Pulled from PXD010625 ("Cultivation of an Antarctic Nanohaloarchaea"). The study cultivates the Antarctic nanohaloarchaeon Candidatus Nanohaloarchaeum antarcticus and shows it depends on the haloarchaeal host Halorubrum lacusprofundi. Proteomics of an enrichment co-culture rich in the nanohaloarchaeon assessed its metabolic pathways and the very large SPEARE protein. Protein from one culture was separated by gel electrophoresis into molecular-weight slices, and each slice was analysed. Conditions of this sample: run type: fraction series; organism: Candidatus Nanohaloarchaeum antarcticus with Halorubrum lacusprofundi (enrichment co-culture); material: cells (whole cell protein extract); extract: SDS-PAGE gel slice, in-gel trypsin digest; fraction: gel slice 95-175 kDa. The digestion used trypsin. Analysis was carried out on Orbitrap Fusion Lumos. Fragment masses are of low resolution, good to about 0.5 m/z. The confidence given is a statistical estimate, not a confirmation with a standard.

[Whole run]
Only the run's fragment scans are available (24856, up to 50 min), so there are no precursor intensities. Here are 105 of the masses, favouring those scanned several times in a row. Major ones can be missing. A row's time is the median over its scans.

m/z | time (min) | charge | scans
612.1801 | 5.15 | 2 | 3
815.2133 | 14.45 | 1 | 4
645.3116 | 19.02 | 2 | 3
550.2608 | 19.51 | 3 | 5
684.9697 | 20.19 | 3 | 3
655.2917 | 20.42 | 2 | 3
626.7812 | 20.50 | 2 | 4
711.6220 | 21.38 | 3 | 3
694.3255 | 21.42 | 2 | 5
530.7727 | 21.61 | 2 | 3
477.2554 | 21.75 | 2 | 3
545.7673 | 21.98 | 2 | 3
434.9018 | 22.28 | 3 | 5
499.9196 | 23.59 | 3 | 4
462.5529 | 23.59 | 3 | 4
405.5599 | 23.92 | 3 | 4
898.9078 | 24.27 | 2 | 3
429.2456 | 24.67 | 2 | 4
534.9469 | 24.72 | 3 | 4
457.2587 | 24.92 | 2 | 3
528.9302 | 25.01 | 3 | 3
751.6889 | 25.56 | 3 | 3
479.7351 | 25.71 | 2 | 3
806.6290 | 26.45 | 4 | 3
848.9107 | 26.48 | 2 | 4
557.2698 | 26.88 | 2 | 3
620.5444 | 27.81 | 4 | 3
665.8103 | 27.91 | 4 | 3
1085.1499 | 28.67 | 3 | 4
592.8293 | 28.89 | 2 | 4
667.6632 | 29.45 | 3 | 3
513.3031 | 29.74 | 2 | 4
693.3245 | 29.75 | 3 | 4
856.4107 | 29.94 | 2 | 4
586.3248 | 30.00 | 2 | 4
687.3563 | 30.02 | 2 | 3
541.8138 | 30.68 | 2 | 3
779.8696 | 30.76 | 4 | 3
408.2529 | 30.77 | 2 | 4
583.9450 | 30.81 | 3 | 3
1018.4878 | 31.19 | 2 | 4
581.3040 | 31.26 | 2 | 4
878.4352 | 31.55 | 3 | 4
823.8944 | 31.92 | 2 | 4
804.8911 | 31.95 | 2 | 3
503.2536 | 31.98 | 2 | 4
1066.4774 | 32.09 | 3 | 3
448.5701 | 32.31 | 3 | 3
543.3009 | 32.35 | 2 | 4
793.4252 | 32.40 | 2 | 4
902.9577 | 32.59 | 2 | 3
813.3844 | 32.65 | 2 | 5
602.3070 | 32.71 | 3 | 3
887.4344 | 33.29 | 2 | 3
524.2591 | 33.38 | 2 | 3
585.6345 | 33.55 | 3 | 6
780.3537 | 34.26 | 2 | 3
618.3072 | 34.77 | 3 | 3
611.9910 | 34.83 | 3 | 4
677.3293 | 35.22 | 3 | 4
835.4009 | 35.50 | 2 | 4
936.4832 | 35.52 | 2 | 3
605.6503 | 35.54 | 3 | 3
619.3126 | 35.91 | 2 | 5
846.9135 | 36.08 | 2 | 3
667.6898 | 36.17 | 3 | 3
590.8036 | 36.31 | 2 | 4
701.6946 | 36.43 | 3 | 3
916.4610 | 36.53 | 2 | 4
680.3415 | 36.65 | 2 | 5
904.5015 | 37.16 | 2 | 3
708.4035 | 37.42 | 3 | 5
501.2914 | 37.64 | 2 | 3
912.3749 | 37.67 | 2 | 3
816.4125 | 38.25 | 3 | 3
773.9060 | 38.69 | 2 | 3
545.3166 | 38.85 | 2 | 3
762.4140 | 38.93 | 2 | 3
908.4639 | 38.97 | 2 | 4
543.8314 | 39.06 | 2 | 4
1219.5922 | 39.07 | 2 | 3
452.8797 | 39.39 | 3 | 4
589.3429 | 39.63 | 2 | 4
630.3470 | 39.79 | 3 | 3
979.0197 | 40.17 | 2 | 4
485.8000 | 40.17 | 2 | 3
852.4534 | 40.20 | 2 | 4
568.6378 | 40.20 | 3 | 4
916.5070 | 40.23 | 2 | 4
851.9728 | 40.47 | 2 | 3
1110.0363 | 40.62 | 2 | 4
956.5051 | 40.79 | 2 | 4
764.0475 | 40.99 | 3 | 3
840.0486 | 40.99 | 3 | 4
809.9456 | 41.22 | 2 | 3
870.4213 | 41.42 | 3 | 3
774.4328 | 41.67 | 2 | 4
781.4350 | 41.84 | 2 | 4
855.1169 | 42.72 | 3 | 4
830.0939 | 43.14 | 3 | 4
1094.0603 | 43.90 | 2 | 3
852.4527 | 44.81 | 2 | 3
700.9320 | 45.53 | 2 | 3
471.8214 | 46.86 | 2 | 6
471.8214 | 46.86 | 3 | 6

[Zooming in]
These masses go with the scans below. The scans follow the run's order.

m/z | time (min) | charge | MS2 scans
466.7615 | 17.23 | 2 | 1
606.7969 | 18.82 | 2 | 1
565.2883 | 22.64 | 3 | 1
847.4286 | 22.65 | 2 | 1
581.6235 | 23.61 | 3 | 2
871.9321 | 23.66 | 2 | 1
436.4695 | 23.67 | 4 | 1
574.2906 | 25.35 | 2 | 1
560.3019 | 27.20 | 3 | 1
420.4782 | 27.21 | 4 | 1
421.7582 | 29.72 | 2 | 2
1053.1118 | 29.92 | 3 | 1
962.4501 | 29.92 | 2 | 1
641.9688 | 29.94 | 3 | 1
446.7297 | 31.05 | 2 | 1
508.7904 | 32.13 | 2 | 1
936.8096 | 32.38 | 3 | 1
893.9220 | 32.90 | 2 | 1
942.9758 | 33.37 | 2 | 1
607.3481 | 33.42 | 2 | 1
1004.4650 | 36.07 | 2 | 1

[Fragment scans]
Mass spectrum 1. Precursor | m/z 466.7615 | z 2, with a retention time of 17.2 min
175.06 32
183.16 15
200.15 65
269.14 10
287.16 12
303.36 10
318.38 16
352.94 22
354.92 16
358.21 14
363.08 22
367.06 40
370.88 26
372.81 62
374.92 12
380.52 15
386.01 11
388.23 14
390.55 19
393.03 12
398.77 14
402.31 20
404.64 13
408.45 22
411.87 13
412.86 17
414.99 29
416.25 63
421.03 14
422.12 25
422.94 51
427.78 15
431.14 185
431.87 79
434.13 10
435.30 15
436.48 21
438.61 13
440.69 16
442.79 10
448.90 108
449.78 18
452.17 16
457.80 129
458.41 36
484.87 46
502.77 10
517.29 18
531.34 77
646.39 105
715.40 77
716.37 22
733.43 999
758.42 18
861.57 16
Peak assignments:
175.06: y1 +R
416.25: y3 +LK
531.34: y4 +D
646.39: y5 +D
733.43: y6 +S
431.14: y7 2+ +K
200.15: b2 +AK
402.31: b4 +SD
715.40: y6-H2O
457.80: prec-H2O 2+
Suggested sequence: AKSDDLKR
Chance of being right: 99%
Runners-up: none in contention

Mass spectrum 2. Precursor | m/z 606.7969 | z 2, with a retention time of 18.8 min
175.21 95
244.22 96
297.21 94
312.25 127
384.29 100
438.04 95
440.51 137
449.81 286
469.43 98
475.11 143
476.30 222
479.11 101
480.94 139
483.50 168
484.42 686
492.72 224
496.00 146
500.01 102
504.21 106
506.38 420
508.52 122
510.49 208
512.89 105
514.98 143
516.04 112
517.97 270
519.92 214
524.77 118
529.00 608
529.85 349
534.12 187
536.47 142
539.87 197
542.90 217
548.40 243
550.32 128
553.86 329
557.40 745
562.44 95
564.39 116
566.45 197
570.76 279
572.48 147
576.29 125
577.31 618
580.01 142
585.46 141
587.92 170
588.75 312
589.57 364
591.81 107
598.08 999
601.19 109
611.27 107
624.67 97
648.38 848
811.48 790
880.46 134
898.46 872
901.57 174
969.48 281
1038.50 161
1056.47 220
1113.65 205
Peak assignments:
175.21: y1 +R
312.25: y2 +H
506.38: y4 +GH
577.31: y5 +A
648.38: y6 +A
811.48: y7 +Y
898.46: y8 +S
449.81: y8 2+
969.48: y9 +A
1056.47: y10 +S
529.00: y10 2+
1113.65: y11 +G
557.40: y11 2+
244.22: b3 +VGS
901.57: b10
1038.50: b11 +H
880.46: y8-H2O
297.21: b4-H2O
384.29: b5-H2O
519.92: b11 2+ or y10-H2O 2+
598.08: prec-H2O 2+
Suggested sequence: VGSASYAAGHHR
Chance of being right: 99%
Runners-up: none in contention

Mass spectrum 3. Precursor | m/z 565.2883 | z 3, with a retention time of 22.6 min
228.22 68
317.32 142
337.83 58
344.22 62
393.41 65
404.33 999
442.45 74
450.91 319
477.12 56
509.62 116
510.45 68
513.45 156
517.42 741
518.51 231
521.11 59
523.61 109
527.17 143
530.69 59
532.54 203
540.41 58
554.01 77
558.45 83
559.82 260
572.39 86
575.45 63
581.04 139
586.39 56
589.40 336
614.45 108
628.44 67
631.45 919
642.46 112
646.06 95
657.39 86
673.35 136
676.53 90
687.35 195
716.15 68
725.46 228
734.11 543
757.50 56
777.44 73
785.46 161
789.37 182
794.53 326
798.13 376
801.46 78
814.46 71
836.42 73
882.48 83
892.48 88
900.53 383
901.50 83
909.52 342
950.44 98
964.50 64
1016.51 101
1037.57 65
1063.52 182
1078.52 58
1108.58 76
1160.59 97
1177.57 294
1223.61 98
Peak assignments:
317.32: y3 +AAR
404.33: y4 +S
517.42: y5 +I
631.45: y6 +N
794.53: y7 +Y
909.52: y8 +D
1037.57: y9 +Q
1108.58: y10 +A
1223.61: y11 +D
676.53: y12 2+ +K
734.11: y13 2+ +D
798.13: y14 2+ +K
586.39: b5
657.39: b6 +A
785.46: b7 +Q
900.53: b8 +D
450.91: b8 2+
1063.52: b9 +Y
1177.57: b10 +N
589.40: b10 2+
646.06: b11 2+ +I
614.45: y6-NH3
777.44: y7-NH3
892.48: y8-NH3
882.48: b8-H2O
1160.59: b10-NH3
558.45: a5
532.54: b9 2+ or y14 3+
518.51: y5 iso1
901.50: b8 iso1
Suggested sequence: VKDKDAQDYNISAAR
Chance of being right: 99%
Runners-up: none in contention

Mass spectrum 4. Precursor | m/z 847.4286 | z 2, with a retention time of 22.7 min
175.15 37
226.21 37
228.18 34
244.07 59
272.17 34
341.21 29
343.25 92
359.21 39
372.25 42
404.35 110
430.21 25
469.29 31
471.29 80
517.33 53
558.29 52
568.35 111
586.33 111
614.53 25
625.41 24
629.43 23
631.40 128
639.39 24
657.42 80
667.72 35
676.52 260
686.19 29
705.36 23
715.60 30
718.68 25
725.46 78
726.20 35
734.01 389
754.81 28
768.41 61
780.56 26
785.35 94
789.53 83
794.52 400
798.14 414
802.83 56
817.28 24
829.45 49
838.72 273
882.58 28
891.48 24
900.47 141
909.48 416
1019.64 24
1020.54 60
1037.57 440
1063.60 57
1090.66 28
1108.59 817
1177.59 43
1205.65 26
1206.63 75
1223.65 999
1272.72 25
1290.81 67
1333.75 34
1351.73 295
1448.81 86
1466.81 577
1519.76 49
Same neutral mass as scan 3, in a different charge state and at about the same time. The peaks in common include that scan's y7, y8, y9, y10, y11, y12 2+, y13 2+ and y14 2+.
Peak assignments:
175.15: y1 +R
404.35: y4 +SAA
517.33: y5 +I
631.40: y6 +N
794.52: y7 +Y
909.48: y8 +D
1037.57: y9 +Q
1108.59: y10 +A
1223.65: y11 +D
1351.73: y12 +K
676.52: y12 2+
1466.81: y13 +D
734.01: y13 2+
798.14: y14 2+ +K
343.25: b3 +VKD
471.29: b4 +K
586.33: b5 +D
657.42: b6 +A
785.35: b7 +Q
900.47: b8 +D
1063.60: b9 +Y
1177.59: b10 +N
1290.81: b11 +I
1448.81: b13 +SA
1519.76: b14 +A
891.48: y8-H2O
1019.64: y9-H2O
1020.54: y9-NH3
1090.66: y10-H2O
1205.65: y11-H2O
1206.63: y11-NH3
1333.75: y12-H2O
568.35: b5-H2O
639.39: b6-H2O
768.41: b7-NH3
882.58: b8-H2O
1272.72: b11-H2O
558.29: a5
629.43: a6
838.72: prec-H2O 2+
Suggested sequence: VKDKDAQDYNISAAR
Chance of being right: 99%
Runners-up: none in contention

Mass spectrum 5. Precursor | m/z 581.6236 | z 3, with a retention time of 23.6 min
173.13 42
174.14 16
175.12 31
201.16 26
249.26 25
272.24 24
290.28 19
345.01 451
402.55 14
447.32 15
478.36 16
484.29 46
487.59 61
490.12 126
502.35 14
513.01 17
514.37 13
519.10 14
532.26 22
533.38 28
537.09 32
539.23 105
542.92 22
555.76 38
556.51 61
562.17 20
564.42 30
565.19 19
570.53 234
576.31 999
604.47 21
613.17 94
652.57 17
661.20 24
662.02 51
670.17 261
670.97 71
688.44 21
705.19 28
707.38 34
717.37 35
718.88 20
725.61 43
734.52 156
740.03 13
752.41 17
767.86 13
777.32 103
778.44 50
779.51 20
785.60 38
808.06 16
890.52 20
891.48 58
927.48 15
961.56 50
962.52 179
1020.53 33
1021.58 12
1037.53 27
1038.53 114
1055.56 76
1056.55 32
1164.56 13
Peak assignments:
175.12: y1 +R
688.44: y5
345.01: y5 2+
487.59: y8 2+ +GID
555.76: y9 2+ +H
613.17: y10 2+ +N
670.17: y11 2+ +N
1055.56: b9
272.24: y2-H2O
1037.53: b9-H2O
1038.53: b9-NH3
249.26: a2
1056.55: b9 iso1
Suggested sequence: EFKNNHGIDLREDR
Chance of being right: 99%
Runners-up: none in contention

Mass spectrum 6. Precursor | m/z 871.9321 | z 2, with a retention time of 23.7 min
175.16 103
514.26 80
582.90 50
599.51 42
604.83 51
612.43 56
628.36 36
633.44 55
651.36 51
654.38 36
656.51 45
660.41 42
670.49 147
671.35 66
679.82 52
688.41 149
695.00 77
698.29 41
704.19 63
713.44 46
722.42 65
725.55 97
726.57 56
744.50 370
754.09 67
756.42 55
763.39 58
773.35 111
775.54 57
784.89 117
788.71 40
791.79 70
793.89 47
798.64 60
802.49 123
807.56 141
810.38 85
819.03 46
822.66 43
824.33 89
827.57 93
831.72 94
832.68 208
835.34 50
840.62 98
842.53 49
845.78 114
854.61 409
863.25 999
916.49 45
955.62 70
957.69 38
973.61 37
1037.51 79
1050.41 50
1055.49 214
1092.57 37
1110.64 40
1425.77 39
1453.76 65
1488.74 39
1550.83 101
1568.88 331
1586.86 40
Same neutral mass as scan 5, at another charge and at about the same time. Shared peaks include scan 5's b9, y1 and y5.
Peak assignments:
175.16: y1 +R
688.41: y5
916.49: y7 +ID
973.61: y8 +G
1110.64: y9 +H
807.56: y13 2+
633.44: b5
827.57: b7 +HG
1055.49: b9 +ID
1453.76: b12 +LRE
1568.88: b13 +D
784.89: b13 2+
955.62: y8-H2O
1092.57: y9-H2O
810.38: b7-NH3
1037.51: b9-H2O
1550.83: b13-H2O
1425.77: a12
863.25: prec-H2O 2+
Suggested sequence: EFKNNHGIDLREDR
Chance of being right: 99%
Runners-up: none in contention

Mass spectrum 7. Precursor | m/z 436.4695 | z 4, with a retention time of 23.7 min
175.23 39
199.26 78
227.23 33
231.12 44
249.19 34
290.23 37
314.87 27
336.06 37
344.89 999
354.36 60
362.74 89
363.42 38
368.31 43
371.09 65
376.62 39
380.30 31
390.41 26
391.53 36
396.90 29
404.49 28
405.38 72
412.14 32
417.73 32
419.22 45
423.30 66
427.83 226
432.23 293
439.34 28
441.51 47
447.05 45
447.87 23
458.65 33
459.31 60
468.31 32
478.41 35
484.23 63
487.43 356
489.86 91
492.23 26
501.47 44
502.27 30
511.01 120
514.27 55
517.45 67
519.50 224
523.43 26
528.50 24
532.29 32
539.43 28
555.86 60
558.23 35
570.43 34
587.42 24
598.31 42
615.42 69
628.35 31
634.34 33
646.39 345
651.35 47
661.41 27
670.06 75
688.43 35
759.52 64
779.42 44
Same neutral mass as scan 5, in a different charge state and at about the same time. Recurring here: scan 5's y1, y5, y5 2+ and y8 2+.
Peak assignments:
175.23: y1 +R
290.23: y2 +D
419.22: y3 +E
688.43: y5 +LR
344.89: y5 2+
487.43: y8 2+ +GID
489.86: y12 3+
519.50: b4 or b9-H2O 2+
432.23: prec-H2O 4+
Suggested sequence: EFKNNHGIDLREDR
Chance of being right: 99%
Runners-up: none in contention

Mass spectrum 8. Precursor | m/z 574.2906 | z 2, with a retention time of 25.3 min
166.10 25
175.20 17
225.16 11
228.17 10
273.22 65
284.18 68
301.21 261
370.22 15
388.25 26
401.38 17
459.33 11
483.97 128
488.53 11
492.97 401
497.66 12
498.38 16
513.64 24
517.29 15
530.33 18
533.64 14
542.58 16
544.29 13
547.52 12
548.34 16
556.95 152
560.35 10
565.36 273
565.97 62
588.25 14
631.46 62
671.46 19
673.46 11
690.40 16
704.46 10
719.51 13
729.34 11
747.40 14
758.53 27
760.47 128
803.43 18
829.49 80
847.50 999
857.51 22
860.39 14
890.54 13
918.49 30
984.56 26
Peak assignments:
631.46: y5
760.47: y6 +E
847.50: y7 +S
984.56: y8 +H
492.97: y8 2+
301.21: b2 +YH
388.25: b3 +S
829.49: y7-H2O
483.97: y8-H2O 2+
284.18: b2-NH3
273.22: a2
565.36: prec-H2O 2+
Suggested sequence: YHSETELLR
Chance of being right: 99%
Runners-up: none in contention

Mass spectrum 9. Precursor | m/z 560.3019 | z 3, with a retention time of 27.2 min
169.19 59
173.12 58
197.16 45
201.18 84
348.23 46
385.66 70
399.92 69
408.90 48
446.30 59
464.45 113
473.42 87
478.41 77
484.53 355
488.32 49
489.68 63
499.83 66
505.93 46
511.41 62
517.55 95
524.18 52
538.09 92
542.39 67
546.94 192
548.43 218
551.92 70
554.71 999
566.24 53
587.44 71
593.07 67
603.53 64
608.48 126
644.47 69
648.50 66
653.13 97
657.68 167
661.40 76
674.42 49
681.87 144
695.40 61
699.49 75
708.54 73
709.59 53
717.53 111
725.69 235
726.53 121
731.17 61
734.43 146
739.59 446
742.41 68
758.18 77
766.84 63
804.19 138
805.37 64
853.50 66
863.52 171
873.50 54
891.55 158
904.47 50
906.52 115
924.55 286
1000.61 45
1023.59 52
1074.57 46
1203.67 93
Peak assignments:
488.32: y4
734.43: y6 +FV
863.52: y7 +E
1000.61: y8 +H
593.07: y10 2+ +AI
657.68: y11 2+ +E
725.69: y12 2+ +H
484.53: y12 3+
517.55: y13 3+ +V
566.24: b5
408.90: b7 2+ +IH
473.42: b8 2+ +E
546.94: b9 2+ +F
653.13: b11 2+ +VN
348.23: b3-H2O
661.40: b6-H2O
464.45: b8-H2O 2+
1074.57: b9-H2O
201.18: a2
548.43: y9-H2O 2+ or b5-H2O
717.53: b12 2+ or y6-NH3
554.71: prec-H2O 3+
Suggested sequence: EVHEAIHEFVNKVK
Chance of being right: 99%
Runners-up: none in contention

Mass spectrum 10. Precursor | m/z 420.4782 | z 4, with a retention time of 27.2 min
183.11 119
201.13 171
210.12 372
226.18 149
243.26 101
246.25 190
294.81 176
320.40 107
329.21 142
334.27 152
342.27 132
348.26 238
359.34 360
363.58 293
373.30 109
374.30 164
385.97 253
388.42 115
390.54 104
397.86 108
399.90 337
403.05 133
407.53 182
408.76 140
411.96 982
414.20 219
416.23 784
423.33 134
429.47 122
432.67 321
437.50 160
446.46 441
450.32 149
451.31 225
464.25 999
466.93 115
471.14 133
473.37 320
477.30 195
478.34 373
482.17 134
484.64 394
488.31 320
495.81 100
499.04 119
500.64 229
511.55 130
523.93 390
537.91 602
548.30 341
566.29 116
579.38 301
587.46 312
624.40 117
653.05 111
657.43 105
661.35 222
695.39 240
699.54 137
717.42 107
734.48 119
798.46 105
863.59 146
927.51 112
The same neutral mass as scan 9, in a different charge state and at about the same time. The peaks in common include scan 9's b5, b8 2+, y4, y6, y7, y11 2+ and y12 3+.
Peak assignments:
246.25: y2 +VK
374.30: y3 +K
488.31: y4 +N
587.46: y5 +V
734.48: y6 +F
863.59: y7 +E
432.67: y7 2+
500.64: y8 2+ +H
657.43: y11 2+ +EAI
484.64: y12 3+ +H
566.29: b5
473.37: b8 2+ +IHE
348.26: b3-H2O
477.30: b4-H2O
661.35: b6-H2O
399.90: b7-H2O 2+
464.25: b8-H2O 2+
537.91: b9-H2O 2+
201.13: a2
548.30: b5-H2O or y9-H2O 2+
416.23: prec-H2O 4+
Suggested sequence: EVHEAIHEFVNKVK
Chance of being right: 99%
Runners-up: none in contention

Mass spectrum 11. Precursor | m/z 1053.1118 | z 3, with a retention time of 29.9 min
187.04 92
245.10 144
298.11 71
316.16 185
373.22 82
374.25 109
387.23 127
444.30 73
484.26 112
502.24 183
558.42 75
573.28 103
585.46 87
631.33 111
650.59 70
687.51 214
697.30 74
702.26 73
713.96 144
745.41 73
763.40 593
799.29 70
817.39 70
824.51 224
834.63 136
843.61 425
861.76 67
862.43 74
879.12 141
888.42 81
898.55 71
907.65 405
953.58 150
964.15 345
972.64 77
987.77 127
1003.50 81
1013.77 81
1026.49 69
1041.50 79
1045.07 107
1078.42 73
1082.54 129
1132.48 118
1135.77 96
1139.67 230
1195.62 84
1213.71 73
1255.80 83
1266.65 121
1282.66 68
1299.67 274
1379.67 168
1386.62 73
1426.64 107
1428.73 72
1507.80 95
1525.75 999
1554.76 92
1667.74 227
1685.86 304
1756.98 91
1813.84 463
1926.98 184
Peak assignments:
444.30: y4
573.28: y5 +E
687.51: y7 +GG
824.51: y8 +H
953.58: y9 +E
1082.54: y10 +E
1139.67: y11 +G
1299.67: y12 +C[+57.0215]
650.59: y12 2+
1428.73: y13 +E
1525.75: y14 +P
763.40: y14 2+
1685.86: y15 +C[+57.0215]
843.61: y15 2+
879.12: y16 2+ +A
1813.84: y17 +G
907.65: y17 2+
1926.98: y18 +I
964.15: y18 2+
1013.77: y19 2+ +V
1078.42: y20 2+ +E
1135.77: y21 2+ +D
187.04: b2 +AD
316.16: b3 +E
387.23: b4 +A
502.24: b5 +D
631.33: b6 +E
888.42: b8 +QE
1003.50: b9 +D
1132.48: b10 +E
1282.66: y12-NH3
1507.80: y14-H2O
1667.74: y15-H2O
834.63: y15-H2O 2+
898.55: y17-H2O 2+
298.11: b3-H2O
484.26: b5-H2O
Suggested sequence: ADEADEQEDEVIGAC[+57.0215]PEC[+57.0215]GEEHGGELAIK
Chance of being right: 99%
Runners-up: none in contention

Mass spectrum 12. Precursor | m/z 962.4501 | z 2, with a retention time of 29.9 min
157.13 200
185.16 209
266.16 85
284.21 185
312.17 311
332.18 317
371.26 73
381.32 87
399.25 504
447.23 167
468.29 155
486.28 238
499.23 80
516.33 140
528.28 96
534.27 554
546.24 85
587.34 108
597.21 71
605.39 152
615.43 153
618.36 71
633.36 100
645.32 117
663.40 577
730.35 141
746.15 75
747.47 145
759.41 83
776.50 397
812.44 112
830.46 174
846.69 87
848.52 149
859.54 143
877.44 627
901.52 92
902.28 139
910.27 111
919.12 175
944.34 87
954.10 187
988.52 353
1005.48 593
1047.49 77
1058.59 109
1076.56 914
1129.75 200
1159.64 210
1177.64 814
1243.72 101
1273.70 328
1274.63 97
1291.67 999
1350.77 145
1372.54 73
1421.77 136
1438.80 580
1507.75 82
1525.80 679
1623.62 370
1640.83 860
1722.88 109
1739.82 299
Peak assignments:
332.18: y3 +GQK
447.23: y4 +D
534.27: y5 +S
663.40: y6 +E
776.50: y7 +L
877.44: y8 +T
1005.48: y9 +Q
1076.56: y10 +A
1177.64: y11 +T
1291.67: y12 +N
1438.80: y13 +F
1525.80: y14 +S
1640.83: y15 +D
1739.82: y16 +V
919.12: y17 2+ +P
185.16: b2 +SP
284.21: b3 +V
399.25: b4 +D
486.28: b5 +S
633.36: b6 +F
747.47: b7 +N
848.52: b8 +T
1047.49: b10 +AQ
516.33: y5-H2O
645.32: y6-H2O
759.41: y7-NH3
859.54: y8-H2O
988.52: y9-NH3
1058.59: y10-H2O
1159.64: y11-H2O
1421.77: y13-NH3
1507.75: y14-H2O
1722.88: y16-NH3
266.16: b3-H2O
381.32: b4-H2O
468.29: b5-H2O
615.43: b6-H2O
730.35: b7-NH3
830.46: b8-H2O
901.52: b9-H2O
1243.72: b12-H2O
1372.54: b13-H2O
157.13: a2
371.26: a4
605.39: a6
Suggested sequence: SPVDSFNTAQTLESDGQK
Chance of being right: 99%
Runners-up: none in contention

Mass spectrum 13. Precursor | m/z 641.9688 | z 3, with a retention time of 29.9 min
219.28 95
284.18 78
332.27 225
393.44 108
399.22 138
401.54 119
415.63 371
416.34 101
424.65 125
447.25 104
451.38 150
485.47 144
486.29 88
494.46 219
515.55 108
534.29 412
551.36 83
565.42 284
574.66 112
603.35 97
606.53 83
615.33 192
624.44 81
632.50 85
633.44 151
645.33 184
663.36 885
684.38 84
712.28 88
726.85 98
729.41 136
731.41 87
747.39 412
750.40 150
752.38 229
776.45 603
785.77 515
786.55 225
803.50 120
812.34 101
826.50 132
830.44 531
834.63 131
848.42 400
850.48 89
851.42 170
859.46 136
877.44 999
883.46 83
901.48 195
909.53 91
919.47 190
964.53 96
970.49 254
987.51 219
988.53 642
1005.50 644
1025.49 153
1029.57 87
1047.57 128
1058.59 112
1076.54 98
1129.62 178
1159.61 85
Same neutral mass as scan 12, in a different charge state and at about the same time. The peaks in common include that scan's y3, y4, y5, y6, y7, y8, y9 and y10.
Peak assignments:
332.27: y3 +GQK
447.25: y4 +D
534.29: y5 +S
663.36: y6 +E
776.45: y7 +L
877.44: y8 +T
1005.50: y9 +Q
1076.54: y10 +A
284.18: b3 +SPV
399.22: b4 +D
633.44: b6 +SF
747.39: b7 +N
848.42: b8 +T
919.47: b9 +A
1047.57: b10 +Q
645.33: y6-H2O
859.46: y8-H2O
988.53: y9-NH3
1058.59: y10-H2O
1159.61: y11-H2O
615.33: b6-H2O
729.41: b7-H2O
830.44: b8-H2O
901.48: b9-H2O
451.38: b9-H2O 2+
Suggested sequence: SPVDSFNTAQTLESDGQK
Chance of being right: 99%
Runners-up: none in contention

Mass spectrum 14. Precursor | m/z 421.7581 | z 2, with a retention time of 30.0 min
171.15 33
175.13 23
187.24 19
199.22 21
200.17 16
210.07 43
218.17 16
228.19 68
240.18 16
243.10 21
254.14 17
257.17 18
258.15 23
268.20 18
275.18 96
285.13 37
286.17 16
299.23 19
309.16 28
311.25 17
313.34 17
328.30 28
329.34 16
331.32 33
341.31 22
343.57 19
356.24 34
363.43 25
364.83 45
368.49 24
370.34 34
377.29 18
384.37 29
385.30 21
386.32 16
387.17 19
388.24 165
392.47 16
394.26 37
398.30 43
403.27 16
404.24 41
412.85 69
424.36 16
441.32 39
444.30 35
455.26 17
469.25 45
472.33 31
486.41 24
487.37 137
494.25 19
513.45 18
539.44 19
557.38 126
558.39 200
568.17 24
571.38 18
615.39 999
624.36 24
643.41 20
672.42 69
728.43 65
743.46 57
Peak assignments:
275.18: y3 +GAK
388.24: y4 +L
487.37: y5 +V
558.39: y6 +A
615.39: y7 +G
728.43: y8 +L
228.19: b3 +GGL
285.13: b4 +G
356.24: b5 +A
258.15: y3-NH3
370.34: y4-H2O
210.07: b3-H2O
Suggested sequence: GGLGAVLGAK
Chance of being right: 99%
Runners-up: none in contention

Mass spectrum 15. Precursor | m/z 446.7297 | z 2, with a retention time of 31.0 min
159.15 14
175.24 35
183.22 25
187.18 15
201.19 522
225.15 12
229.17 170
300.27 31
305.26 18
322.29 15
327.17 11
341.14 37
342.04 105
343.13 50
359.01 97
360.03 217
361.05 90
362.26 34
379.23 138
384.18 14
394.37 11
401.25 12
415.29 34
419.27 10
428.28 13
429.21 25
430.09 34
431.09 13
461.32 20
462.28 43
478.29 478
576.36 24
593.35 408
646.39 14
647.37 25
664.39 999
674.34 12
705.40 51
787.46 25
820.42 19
Peak assignments:
175.24: y1 +R
379.23: y3 +GF
478.29: y4 +V
593.35: y5 +D
664.39: y6 +A
229.17: b2 +DL
300.27: b3 +A
415.29: b4 +D
576.36: y5-NH3
647.37: y6-NH3
201.19: a2
Suggested sequence: DLADVGFR
Chance of being right: 99%
Runners-up: none in contention

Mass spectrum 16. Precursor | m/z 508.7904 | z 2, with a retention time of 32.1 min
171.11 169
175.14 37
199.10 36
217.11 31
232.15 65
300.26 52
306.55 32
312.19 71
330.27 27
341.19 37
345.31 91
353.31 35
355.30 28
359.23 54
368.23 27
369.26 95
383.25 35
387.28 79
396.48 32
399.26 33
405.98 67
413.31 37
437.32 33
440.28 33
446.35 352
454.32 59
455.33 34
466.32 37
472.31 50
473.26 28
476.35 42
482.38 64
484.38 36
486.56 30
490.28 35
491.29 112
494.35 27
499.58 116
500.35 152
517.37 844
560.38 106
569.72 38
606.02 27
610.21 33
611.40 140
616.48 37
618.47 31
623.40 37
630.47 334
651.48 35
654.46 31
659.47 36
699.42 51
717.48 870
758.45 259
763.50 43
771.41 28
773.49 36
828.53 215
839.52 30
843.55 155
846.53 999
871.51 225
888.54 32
Peak assignments:
175.14: y1 +R
232.15: y2 +G
345.31: y3 +L
446.35: y4 +T
517.37: y5 +A
630.47: y6 +L
717.48: y7 +S
846.53: y8 +E
171.11: b2 +GI
300.26: b3 +E
387.28: b4 +S
699.42: y7-H2O
828.53: y8-H2O
369.26: b4-H2O
482.38: b5-H2O
654.46: b7-H2O
Suggested sequence: GIESLATLGR
Chance of being right: 99%
Runners-up: none in contention

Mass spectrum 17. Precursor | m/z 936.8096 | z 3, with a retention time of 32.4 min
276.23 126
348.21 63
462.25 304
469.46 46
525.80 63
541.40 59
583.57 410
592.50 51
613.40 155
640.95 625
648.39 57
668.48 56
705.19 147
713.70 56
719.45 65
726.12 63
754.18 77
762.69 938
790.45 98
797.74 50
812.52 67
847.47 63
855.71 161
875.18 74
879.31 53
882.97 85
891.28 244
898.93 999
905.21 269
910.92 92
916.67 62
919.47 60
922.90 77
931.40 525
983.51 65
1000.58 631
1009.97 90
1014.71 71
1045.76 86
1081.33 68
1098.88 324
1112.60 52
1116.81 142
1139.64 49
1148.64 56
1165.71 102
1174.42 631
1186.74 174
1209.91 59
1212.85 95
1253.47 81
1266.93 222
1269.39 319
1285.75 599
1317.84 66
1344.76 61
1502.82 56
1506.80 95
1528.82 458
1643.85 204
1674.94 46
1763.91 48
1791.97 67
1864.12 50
Peak assignments:
276.23: y2 +TR
462.25: y4 +GE
648.39: y6 +AD
719.45: y7 +A
790.45: y8 +A
1000.58: y10 +PL
1186.74: y12 +SV
1285.75: y13 +V
1528.82: y16 +AGD
1643.85: y17 +D
1014.71: y20 2+ +RLD
1098.88: y22 2+ +PA
1212.85: y24 2+ +VE
1269.39: y25 2+ +L
898.93: y26 3+ +R
613.40: b5
469.46: b8 2+ +PAR
525.80: b9 2+ +L
1165.71: b10 +D
583.57: b10 2+
640.95: b11 2+ +D
705.19: b13 2+ +AG
762.69: b14 2+ +D
855.71: b16 2+ +VS
905.21: b17 2+ +V
1009.97: b19 2+ +PL
1045.76: b20 2+ +A
1081.33: b21 2+ +A
1116.81: b22 2+ +A
1174.42: b23 2+ +D
1266.93: b25 2+ +GE
1317.84: b26 2+ +T
983.51: y10-NH3
1148.64: b10-NH3
1506.80: b14-NH3
1791.97: b17-NH3
Suggested sequence: DRLVEPARLDDAGDVSVPLAAADGETR
Chance of being right: 99%
Runners-up: none in contention

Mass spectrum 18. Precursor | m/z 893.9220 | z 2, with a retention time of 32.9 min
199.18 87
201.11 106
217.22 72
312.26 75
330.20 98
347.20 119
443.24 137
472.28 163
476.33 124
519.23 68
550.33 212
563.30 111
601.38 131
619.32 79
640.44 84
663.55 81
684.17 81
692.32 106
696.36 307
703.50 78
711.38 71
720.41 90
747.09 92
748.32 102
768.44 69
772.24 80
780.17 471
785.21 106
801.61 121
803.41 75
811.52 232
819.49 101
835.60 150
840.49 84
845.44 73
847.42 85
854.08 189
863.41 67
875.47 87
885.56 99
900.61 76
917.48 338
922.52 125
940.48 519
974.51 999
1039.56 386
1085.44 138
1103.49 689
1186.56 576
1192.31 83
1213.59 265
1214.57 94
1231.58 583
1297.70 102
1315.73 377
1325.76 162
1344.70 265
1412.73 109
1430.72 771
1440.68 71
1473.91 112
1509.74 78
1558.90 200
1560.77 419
Peak assignments: no assignments
Suggested sequence: unknown

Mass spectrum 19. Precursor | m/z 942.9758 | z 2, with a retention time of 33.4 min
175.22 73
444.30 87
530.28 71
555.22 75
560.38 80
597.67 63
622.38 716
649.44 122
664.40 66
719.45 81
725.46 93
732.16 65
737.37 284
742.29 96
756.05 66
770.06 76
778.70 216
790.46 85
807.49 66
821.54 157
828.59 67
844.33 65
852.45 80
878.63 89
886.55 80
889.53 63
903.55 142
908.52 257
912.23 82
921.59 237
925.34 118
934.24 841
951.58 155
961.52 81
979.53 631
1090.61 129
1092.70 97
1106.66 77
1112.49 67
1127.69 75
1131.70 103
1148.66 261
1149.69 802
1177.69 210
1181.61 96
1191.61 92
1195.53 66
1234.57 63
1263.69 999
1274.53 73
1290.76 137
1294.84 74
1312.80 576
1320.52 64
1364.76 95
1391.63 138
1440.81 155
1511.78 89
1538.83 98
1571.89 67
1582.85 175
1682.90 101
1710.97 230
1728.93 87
Peak assignments:
175.22: y1 +R
622.38: y5
737.37: y6 +D
852.45: y7 +D
951.58: y8 +V
778.70: y13 2+
886.55: y15 2+ +SE
1148.66: b10
1263.69: b11 +D
1364.76: b12 +T
1511.78: b13 +F
1582.85: b14 +A
1710.97: b15 +Q
719.45: y6-H2O
1090.61: y9-NH3
1177.69: y10-NH3
1290.76: y11-NH3
1538.83: y13-NH3
560.38: b5-H2O
1131.70: b10-NH3
1682.90: a15
934.24: prec-H2O 2+
Suggested sequence: LSEFTLSRVDDTFAQR
Chance of being right: 99%
Runners-up: none in contention

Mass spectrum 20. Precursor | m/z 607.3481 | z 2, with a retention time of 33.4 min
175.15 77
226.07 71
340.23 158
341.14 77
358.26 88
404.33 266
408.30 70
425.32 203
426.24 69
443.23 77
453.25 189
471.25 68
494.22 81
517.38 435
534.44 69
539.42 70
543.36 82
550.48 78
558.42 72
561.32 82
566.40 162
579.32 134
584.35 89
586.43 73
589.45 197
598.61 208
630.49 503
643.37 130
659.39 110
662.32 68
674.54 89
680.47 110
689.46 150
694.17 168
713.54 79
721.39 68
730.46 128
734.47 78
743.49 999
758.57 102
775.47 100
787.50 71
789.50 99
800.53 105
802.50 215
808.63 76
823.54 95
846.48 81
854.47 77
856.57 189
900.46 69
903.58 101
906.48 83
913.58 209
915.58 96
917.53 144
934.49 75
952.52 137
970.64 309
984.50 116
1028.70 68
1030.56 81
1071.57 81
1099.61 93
Peak assignments:
175.15: y1 +R
404.33: y4 +GAT
517.38: y5 +I
630.49: y6 +I
743.49: y7 +L
856.57: y8 +I
913.58: y9 +G
970.64: y10 +G
358.26: b4
471.25: b5 +I
584.35: b6 +L
226.07: b2-H2O
340.23: b4-H2O
453.25: b5-H2O
566.40: b6-H2O
680.47: b7-NH3
443.23: a5
598.61: prec-H2O 2+
Suggested sequence: ENGGILIIGATR
Chance of being right: 99%
Runners-up: none in contention

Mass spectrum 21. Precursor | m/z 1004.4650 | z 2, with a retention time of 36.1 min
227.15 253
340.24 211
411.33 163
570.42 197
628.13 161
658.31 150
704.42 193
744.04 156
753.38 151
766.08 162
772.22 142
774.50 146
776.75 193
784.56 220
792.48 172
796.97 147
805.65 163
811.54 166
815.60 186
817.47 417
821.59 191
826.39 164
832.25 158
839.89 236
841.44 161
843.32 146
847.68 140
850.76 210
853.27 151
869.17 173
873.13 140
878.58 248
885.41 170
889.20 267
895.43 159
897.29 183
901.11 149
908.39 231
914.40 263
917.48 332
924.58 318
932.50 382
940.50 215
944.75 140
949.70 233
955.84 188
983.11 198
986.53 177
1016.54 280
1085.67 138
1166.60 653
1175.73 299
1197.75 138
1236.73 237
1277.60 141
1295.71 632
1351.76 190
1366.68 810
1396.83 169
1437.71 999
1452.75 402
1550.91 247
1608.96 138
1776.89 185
Peak assignments:
704.42: y6
817.47: y7 +L
932.50: y8 +D
1166.60: y10 +YA
1295.71: y11 +E
1366.68: y12 +A
1437.71: y13 +A
1550.91: y14 +I
1776.89: y16 +PE
889.20: y16 2+
570.42: b5
841.44: b8 +AAE
914.40: y8-H2O
1277.60: y11-H2O
986.53: b9-H2O or y9-NH3
Suggested sequence: TEPEIAAEYADLADDDLR selected as M+1
Chance of being right: 99%
Runners-up: none in contention

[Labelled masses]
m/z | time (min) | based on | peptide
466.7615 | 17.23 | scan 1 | AKSDDLKR
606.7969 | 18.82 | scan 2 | VGSASYAAGHHR
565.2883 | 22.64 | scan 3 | VKDKDAQDYNISAAR
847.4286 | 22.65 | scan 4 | VKDKDAQDYNISAAR
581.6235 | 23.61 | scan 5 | EFKNNHGIDLREDR
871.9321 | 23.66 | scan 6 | EFKNNHGIDLREDR
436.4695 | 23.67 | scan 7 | EFKNNHGIDLREDR
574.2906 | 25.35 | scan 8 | YHSETELLR
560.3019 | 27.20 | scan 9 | EVHEAIHEFVNKVK
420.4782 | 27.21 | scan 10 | EVHEAIHEFVNKVK
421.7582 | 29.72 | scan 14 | GGLGAVLGAK
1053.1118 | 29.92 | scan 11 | ADEADEQEDEVIGAC[+57.0215]PEC[+57.0215]GEEHGGELAIK
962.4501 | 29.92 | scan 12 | SPVDSFNTAQTLESDGQK
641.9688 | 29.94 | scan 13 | SPVDSFNTAQTLESDGQK
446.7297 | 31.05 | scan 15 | DLADVGFR
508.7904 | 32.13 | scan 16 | GIESLATLGR
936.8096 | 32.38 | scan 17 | DRLVEPARLDDAGDVSVPLAAADGETR
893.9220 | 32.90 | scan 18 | unknown
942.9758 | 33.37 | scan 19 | LSEFTLSRVDDTFAQR
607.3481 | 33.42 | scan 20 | ENGGILIIGATR
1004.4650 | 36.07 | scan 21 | TEPEIAAEYADLADDDLR selected as M+1